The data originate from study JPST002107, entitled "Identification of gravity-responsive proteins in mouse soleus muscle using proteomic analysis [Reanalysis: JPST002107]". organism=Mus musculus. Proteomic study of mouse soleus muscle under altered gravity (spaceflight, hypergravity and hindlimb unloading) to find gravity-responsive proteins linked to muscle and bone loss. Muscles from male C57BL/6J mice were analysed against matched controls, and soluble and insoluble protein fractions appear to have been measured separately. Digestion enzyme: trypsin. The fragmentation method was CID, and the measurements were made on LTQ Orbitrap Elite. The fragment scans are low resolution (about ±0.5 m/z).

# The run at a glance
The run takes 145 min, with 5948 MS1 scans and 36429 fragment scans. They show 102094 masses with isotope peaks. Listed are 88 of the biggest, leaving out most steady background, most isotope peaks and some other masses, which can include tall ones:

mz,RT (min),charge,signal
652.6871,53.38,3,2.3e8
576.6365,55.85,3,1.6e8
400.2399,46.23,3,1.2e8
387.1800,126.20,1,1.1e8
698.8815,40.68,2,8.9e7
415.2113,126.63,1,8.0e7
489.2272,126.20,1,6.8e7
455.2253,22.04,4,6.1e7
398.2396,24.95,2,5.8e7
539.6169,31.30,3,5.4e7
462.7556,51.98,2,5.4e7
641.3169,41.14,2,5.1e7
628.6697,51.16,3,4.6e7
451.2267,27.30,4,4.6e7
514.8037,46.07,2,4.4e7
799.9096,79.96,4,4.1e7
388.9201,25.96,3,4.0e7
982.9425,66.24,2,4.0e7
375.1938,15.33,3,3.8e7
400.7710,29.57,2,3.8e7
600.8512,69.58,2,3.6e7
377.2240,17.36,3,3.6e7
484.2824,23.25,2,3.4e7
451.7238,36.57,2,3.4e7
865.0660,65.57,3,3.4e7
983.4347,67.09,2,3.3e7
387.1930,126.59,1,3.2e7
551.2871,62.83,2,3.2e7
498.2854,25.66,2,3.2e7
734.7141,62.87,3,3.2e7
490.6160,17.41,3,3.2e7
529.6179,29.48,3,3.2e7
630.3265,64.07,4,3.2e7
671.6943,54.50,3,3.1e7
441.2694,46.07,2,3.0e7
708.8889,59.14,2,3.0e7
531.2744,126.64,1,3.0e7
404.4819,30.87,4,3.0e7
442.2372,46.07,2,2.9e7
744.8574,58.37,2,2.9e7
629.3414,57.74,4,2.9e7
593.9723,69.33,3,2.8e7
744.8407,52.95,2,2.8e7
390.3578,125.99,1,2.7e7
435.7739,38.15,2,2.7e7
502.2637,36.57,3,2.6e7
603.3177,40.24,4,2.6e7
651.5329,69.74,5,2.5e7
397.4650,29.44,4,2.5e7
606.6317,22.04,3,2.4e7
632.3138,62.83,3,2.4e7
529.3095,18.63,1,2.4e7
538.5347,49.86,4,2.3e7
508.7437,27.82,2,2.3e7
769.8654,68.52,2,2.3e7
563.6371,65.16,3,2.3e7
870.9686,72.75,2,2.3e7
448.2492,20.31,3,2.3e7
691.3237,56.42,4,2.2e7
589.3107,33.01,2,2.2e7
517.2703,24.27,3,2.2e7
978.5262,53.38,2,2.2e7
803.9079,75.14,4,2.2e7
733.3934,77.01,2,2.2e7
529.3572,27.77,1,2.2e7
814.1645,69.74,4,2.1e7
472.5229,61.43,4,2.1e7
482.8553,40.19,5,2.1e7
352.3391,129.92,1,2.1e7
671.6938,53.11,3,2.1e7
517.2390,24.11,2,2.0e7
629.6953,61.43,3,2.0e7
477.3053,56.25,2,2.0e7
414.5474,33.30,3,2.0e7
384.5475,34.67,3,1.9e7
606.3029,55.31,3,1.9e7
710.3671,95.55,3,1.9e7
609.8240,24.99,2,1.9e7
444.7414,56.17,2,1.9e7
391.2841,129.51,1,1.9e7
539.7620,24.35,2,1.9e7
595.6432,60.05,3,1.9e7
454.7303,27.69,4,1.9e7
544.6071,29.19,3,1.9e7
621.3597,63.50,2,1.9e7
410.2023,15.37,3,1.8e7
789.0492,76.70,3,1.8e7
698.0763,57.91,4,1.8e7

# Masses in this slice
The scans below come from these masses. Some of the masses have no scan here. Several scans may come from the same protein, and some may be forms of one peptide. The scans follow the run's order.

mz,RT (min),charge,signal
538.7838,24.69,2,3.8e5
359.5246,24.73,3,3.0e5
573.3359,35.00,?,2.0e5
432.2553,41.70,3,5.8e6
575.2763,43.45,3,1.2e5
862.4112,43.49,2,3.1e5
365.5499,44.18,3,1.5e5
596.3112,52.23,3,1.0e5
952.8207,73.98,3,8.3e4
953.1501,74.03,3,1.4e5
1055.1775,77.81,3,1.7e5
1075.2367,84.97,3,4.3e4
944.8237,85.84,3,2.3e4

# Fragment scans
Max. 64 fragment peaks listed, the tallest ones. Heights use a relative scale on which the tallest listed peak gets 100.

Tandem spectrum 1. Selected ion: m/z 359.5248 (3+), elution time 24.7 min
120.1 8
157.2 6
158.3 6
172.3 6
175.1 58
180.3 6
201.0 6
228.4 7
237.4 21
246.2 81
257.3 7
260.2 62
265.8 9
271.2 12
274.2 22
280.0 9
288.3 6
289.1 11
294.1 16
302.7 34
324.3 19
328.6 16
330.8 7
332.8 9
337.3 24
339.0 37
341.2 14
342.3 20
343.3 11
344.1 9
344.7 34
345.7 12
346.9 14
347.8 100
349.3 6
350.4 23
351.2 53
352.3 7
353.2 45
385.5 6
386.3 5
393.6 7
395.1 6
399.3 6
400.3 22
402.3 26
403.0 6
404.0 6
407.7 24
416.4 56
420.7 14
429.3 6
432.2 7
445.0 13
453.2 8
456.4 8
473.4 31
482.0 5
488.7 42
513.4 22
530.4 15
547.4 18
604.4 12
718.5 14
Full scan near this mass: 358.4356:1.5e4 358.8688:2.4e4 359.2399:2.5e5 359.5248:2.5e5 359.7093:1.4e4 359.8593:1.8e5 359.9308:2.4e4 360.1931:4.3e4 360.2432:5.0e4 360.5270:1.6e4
Fragment annotation:
175.1 y1 +R
246.2 y2 +A
180.3 y3 2+ +L
473.4 y4 +N
237.4 y4 2+
530.4 y5 +G
339.0 y6 2+ +F
482.0 y8 2+ +RE
271.2 b2 +(cam)-GR
400.3 b3 +E
547.4 b4 +F
274.2 b4 2+
604.4 b5 +G
302.7 b5 2+
718.5 b6 +N
416.4 b7 2+ +L
342.3 y3-NH3
456.4 y4-NH3
513.4 y5-NH3
Possible sequences:
1. (cam)-GREFGNLAR [0.85]
2. other [0.15]
From: Cytochrome b-c1 complex subunit 8 (Uqcrq, Q9CQ69)

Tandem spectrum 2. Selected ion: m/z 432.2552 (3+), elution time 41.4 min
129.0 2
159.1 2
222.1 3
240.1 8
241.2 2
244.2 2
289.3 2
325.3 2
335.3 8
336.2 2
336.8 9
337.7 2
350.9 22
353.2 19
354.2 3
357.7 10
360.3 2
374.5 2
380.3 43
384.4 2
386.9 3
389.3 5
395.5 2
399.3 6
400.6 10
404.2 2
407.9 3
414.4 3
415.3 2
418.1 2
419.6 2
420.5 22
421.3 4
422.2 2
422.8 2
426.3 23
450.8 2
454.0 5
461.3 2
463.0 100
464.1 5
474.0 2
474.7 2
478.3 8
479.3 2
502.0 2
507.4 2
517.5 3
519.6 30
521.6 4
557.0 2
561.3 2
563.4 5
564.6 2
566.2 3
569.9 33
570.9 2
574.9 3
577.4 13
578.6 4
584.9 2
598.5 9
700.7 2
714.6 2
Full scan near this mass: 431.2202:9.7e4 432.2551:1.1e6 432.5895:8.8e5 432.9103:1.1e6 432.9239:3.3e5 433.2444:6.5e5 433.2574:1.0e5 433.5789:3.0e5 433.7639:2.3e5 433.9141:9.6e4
Fragment annotation:
478.3 y4
577.4 y5 +V
714.6 y6 +H
357.7 y6 2+
414.4 y7 2+ +L
463.0 y8 2+ +P
519.6 y9 2+ +I
353.2 b3-H2O
350.9 b6-H2O 2+
400.6 b7-H2O 2+ or b7-NH3 2+
426.3 precursor-H2O 3+
479.3 y4 isotope
Possible sequences:
1. EKIPLHVFSPK [0.99]
From: PDZ and LIM domain 5 (Pdlim5, Q9CRA2)

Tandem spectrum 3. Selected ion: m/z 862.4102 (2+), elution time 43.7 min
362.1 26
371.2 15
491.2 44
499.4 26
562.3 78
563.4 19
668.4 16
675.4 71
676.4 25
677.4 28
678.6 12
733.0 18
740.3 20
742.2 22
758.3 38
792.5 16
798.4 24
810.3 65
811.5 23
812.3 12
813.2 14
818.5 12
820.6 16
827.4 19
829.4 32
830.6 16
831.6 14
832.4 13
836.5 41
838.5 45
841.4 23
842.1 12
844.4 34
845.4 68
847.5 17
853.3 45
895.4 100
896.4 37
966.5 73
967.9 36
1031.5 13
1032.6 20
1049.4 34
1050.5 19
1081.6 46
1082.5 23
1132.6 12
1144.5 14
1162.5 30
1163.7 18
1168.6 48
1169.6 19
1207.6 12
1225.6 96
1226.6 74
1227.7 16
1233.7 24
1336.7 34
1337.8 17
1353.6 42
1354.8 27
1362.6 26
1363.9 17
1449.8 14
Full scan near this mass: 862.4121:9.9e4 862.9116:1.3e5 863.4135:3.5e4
Fragment annotation:
362.1 y3 +SQK
491.2 y4 +E
562.3 y5 +A
675.4 y6 +L
838.5 y7 +Y
895.4 y8 +G
966.5 y9 +A
1081.6 y10 +D
1168.6 y11 +S
1225.6 y12 +G
1353.6 y13 +Q
677.4 y13 2+
798.4 y15 2+ +LE
371.2 b4
499.4 b5 +Q
758.3 b8 +GSD
829.4 b9 +A
1049.4 b11 +GY
1162.5 b12 +L
1362.6 b14 +AE
733.0 y14-H2O 2+
740.3 b8-H2O
1031.5 b11-H2O
1144.5 b12-H2O
853.3 precursor-H2O 2+
563.4 y5 isotope
676.4 y6 isotope
896.4 y8 isotope
1050.5 b11 isotope
1082.5 y10 isotope
1163.7 b12 isotope
1169.6 y11 isotope
1226.6 y12 isotope
Possible sequences:
1. AGLEQGSDAGYLAESQK [0.99]
From: Trifunctional enzyme subunit alpha, mitochondrial (Hadha, Q8BMS1)

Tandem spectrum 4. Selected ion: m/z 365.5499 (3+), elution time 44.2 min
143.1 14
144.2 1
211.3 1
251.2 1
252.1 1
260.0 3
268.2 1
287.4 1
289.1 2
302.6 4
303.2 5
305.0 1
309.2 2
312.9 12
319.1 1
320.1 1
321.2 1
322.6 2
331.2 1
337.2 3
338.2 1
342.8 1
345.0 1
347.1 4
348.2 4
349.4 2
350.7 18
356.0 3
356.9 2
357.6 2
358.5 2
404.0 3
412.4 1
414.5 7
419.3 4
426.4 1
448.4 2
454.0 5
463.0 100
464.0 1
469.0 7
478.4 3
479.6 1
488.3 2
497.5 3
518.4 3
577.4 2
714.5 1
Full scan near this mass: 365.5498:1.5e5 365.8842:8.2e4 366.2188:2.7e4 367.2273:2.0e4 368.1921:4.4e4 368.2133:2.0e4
Relative to scan 2, this peptide measures about 200.12 Da lighter. Shared peaks include that scan's y4, y7 2+ and y8 2+.
Fragment annotation:
478.4 y4
414.5 y7 2+ +LHV
463.0 y8 2+ +P
518.4 b4
260.0 b4 2+
143.1 a1
479.6 y4 isotope
Possible sequences:
1. (cam)-IPLHVFSPK [0.85]
2. other [0.15]
From: PDZ and LIM domain 5 (Pdlim5, Q9CRA2)

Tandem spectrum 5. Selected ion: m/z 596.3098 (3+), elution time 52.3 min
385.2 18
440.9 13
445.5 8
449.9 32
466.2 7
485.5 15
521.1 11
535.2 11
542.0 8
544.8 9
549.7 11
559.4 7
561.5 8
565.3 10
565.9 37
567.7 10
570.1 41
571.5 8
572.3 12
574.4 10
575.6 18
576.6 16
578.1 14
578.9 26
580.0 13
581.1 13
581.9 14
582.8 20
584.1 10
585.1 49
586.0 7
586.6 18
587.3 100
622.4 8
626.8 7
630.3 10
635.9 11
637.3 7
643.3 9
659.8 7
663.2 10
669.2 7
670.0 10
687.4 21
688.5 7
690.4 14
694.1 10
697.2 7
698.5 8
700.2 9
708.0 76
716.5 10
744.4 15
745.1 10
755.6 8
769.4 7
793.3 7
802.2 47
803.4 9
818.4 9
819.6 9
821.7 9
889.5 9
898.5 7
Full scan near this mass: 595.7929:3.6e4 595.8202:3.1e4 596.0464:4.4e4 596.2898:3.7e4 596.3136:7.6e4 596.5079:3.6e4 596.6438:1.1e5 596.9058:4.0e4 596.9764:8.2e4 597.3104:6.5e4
Fragment annotation:
575.6 y5
690.4 y6 +D
818.4 y7 +Q
889.5 y8 +A
445.5 y8 2+
744.4 y13 2+
585.1 b4
698.5 b5 +L
769.4 b6 +A
898.5 b7 +E
449.9 b7 2+
485.5 b8 2+ +A
708.0 b12 2+
586.0 b4 isotope
Possible sequences:
1. (cam)-IERELAEAQDDSILK [0.60]
2. IE(cam)RELAEAQDDSILK [0.05]
3. other [0.35]
From: ATP synthase F(0) complex subunit e, mitochondrial (Atp5me, Q06185), if the peptide is right

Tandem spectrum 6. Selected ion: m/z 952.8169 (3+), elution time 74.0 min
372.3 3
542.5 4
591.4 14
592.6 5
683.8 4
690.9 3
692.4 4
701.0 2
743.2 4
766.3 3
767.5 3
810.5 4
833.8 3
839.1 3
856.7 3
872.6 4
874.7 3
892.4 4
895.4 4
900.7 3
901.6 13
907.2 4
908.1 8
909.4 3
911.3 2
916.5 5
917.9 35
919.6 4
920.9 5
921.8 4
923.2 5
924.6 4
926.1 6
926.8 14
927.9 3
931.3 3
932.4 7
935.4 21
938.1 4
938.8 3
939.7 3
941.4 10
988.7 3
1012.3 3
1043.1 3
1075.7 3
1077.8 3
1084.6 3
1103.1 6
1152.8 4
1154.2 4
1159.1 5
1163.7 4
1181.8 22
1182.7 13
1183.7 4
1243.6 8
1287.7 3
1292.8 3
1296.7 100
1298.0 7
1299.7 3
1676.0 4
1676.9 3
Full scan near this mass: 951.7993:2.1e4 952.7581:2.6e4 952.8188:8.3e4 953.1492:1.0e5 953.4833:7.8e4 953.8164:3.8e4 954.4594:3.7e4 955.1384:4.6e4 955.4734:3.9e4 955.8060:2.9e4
Fragment annotation:
372.3 y3 +PQK
542.5 y5 +GL
872.6 y8 +SKD
1084.6 y10 +PD
1181.8 y11 +P
591.4 y11 2+
988.7 y18 2+
1152.8 b10
1299.7 b11 +F
701.0 b12 2+ +T
1676.0 b14 +FQ
1243.6 b22 2+
1163.7 y11-H2O
926.8 b16-H2O 2+
935.4 b16 2+ or b8-NH3
1182.7 y11 isotope
1676.9 b14 isotope
Possible sequences:
1. HQPYQLNASLFTFQPPDSKDGLPQK [0.99]
From: Synaptopodin-2 (Synpo2, Q91YE8)

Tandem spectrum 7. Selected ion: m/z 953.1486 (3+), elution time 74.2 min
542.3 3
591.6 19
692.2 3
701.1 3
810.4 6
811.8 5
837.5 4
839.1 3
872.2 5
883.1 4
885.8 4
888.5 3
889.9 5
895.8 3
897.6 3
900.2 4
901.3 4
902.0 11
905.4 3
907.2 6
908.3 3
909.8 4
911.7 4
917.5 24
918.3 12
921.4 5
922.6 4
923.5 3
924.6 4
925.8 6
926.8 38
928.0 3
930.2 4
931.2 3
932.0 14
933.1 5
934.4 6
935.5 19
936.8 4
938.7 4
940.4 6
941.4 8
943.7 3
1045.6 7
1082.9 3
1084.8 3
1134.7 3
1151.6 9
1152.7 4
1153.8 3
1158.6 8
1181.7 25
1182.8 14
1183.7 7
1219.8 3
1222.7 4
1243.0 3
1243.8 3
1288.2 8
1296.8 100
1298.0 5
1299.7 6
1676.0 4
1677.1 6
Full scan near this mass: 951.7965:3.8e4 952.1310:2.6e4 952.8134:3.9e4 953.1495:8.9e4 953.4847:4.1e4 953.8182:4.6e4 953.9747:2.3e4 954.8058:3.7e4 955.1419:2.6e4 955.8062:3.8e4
Fragment annotation:
542.3 y5
1084.8 y10
1181.7 y11 +P
591.6 y11 2+
909.8 y16 2+
1045.6 y19 2+ +NAS
1299.7 b11
701.1 b12 2+ +T
1676.0 b14 +FQ
1134.7 b10-H2O
926.8 b16-H2O 2+
935.5 b16 2+ or b8-NH3
1182.8 y11 isotope
Possible sequences:
1. HQPYQLNASLFTFQPPDSKDGLPQK isolated at M+1 [0.55]
2. HQPYQLNASLFTFQ(deam)PPDSKDGLPQK [0.30]
3. other [0.15]
From: Synaptopodin-2 (Synpo2, Q91YE8)

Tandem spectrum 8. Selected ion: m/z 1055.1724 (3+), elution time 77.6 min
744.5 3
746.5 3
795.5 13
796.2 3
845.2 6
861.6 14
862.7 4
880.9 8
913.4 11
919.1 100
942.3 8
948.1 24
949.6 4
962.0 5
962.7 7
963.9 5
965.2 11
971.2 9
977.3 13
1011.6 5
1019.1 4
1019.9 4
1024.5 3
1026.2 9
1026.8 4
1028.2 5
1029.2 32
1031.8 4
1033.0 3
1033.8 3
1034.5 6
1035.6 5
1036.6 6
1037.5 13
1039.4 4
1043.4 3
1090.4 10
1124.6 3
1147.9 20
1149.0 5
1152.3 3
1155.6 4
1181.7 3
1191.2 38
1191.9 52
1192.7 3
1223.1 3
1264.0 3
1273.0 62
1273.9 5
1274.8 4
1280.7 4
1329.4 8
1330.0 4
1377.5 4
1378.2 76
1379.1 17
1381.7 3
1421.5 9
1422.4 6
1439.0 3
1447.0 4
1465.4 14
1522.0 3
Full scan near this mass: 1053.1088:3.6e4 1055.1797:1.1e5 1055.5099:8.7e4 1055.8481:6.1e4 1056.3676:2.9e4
Fragment annotation:
861.6 y7
795.5 y14 2+
962.0 y17 2+ +YAV
1026.2 y18 2+ +Q
1147.9 y20 2+ +DQ(deam)
1191.9 y21 2+ +S
1273.0 y22 2+ +Y
1378.2 y24 2+ +PL
919.1 y24 3+
1421.5 y25 2+ +S
948.1 y25 3+
1465.4 y26 2+ +S
977.3 y26 3+
1037.5 b19 2+
746.5 y6-H2O
1090.4 y9 or y19 2+
862.7 y7 isotope
Possible sequences:
1. AYSSPLYSDQ(deam)QYAVSAANRNDPVFETLR [0.50]
2. AYSSPLYSDQQ(deam)YAVSAANRNDPVFETLR [0.25]
3. AYSSPLYSDQQYAVSAAN(deam)RNDPVFETLR [0.10]
4. AYSSPLYSDQQYAVSAANRN(deam)DPVFETLR [0.10]
From: SH3 and cysteine-rich domain-containing protein 3 (Stac3, Q8BZ71)

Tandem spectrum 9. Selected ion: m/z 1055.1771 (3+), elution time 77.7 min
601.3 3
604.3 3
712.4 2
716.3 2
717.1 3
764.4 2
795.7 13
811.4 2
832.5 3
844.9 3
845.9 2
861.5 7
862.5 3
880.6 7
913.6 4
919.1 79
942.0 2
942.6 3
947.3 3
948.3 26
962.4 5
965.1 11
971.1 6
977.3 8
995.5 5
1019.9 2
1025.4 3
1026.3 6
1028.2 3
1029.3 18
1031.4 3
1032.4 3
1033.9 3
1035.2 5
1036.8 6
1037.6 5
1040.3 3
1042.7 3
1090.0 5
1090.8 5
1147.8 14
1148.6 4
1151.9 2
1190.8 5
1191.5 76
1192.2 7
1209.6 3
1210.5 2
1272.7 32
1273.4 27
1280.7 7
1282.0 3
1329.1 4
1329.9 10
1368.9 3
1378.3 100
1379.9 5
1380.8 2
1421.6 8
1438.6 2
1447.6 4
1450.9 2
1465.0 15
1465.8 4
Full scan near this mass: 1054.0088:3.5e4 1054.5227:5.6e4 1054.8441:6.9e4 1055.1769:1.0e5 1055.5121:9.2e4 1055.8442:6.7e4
Fragment annotation:
861.5 y7
795.7 y14 2+
844.9 y15 2+ +V
1026.3 y18 2+ +QYA
1090.0 y19 2+ +Q
1147.8 y20 2+ +D
1191.5 y21 2+ +S
1272.7 y22 2+ +Y
1329.1 y23 2+ +L
919.1 y24 3+ +P
1421.6 y25 2+ +S
948.3 y25 3+
1465.0 y26 2+ +S
601.3 b6-H2O
862.5 y7 isotope
Possible sequences:
1. AYSSPLYSDQQYAVSAANRNDPVFETLR isolated at M+1 [0.30]
2. AYSSPLYSDQQYAVSAANRN(deam)DPVFETLR [0.25]
3. AYSSPLYSDQ(deam)QYAVSAANRNDPVFETLR [0.15]
4. AYSSPLYSDQQ(deam)YAVSAANRNDPVFETLR [0.15]
5. other [0.15]
From: SH3 and cysteine-rich domain-containing protein 3 (Stac3, Q8BZ71)

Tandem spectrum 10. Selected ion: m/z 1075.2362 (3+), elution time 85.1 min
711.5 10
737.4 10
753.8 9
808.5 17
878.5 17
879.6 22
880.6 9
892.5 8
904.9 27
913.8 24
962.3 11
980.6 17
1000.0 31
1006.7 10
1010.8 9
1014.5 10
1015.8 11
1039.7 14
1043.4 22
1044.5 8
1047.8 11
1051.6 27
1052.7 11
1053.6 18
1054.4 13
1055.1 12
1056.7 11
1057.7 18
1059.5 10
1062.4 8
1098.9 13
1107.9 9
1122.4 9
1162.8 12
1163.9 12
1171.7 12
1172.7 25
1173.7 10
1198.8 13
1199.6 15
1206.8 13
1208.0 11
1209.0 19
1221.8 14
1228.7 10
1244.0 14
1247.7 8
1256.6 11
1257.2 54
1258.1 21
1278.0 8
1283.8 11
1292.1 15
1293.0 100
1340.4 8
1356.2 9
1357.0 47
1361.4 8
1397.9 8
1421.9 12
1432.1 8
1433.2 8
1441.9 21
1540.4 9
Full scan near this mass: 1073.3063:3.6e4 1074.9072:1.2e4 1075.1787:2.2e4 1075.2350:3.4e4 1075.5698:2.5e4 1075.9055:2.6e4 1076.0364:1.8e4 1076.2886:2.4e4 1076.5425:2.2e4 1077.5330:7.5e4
Fragment annotation:
878.5 y8
1006.7 y9 +K
1221.8 y11 +SQ
1421.9 y13 +AE
913.8 y17 2+
1014.5 y19 2+ +SD
1043.4 y20 2+ +G
1171.7 y22 2+ +EQ
1256.6 y24 2+ +GL
1292.1 y25 2+ +A
1356.2 y26 2+ +K
711.5 b7
1010.8 b10 +GLE
Possible sequences:
1. IIDAVKAGLEQGSDAGYLAESQKFGELALTK isolated at M+1 [0.75]
2. IIDAVKAGLEQ(deam)GSDAGYLAESQKFGELALTK [0.10]
3. other [0.15]
From: Trifunctional enzyme subunit alpha, mitochondrial (Hadha, Q8BMS1)

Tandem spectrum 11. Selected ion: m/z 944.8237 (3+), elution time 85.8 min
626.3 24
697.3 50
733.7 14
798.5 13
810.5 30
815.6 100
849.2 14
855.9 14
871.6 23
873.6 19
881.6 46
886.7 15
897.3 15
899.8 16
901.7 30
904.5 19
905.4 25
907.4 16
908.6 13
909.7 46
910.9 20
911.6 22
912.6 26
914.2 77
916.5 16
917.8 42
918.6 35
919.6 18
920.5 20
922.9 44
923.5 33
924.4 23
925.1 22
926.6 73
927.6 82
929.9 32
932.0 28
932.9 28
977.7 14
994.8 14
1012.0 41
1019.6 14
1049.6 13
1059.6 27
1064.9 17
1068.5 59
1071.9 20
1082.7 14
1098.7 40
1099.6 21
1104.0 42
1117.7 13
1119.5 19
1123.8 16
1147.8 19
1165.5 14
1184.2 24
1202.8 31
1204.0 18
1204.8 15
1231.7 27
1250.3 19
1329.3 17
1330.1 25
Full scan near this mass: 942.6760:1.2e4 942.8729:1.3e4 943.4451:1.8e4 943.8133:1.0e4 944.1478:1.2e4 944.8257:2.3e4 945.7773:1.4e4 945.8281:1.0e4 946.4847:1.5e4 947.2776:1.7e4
Fragment annotation:
626.3 y4
697.3 y5 +A
810.5 y6 +I
881.6 y7 +A
1123.8 y9 +EL
1231.7 y24 2+
855.9 b18 2+
1012.0 b21 2+ +ELA
1068.5 b22 2+ +I
1104.0 b23 2+ +A
1184.2 b24 2+ +C(cam)
1330.1 b26 2+ +QY
Possible sequences:
1. SPK(cm)PVVAAISGSC(cam)LGGGLELAIAC(cam)QYR [0.30]
2. other [0.70]
From: Trifunctional enzyme subunit alpha, mitochondrial (Hadha, Q8BMS1), if the peptide is right

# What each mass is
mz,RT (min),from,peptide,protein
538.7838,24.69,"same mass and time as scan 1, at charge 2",(cam)-GREFGNLAR,Uqcrq
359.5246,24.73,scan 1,(cam)-GREFGNLAR,Uqcrq
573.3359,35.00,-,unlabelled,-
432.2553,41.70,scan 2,EKIPLHVFSPK,Pdlim5
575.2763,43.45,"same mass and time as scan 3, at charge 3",AGLEQGSDAGYLAESQK,Hadha
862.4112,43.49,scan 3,AGLEQGSDAGYLAESQK,Hadha
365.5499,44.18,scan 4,(cam)-IPLHVFSPK,Pdlim5
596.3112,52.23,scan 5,(cam)-IERELAEAQDDSILK (uncertain),"Atp5me, if the peptide is right"
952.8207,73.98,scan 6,HQPYQLNASLFTFQPPDSKDGLPQK,Synpo2
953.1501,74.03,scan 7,HQPYQLNASLFTFQPPDSKDGLPQK isolated at M+1 (uncertain),Synpo2
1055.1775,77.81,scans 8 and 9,AYSSPLYSDQ(deam)QYAVSAANRNDPVFETLR (site uncertain),Stac3
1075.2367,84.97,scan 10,IIDAVKAGLEQGSDAGYLAESQKFGELALTK isolated at M+1 (modification uncertain),Hadha
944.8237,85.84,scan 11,SPK(cm)PVVAAISGSC(cam)LGGGLELAIAC(cam)QYR (only a guess),"Hadha, if the peptide is right"

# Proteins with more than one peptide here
- Scans 2 and 4: 2 peptides of PDZ and LIM domain 5 (Pdlim5, Q9CRA2). These scans cover residues 185-195 of its 214 residues.
- Scans 3 and 10: 2 peptides of Trifunctional enzyme subunit alpha, mitochondrial (Hadha, Q8BMS1). These scans cover residues 304-334 of its 763 residues. Scan 11 may belong here too.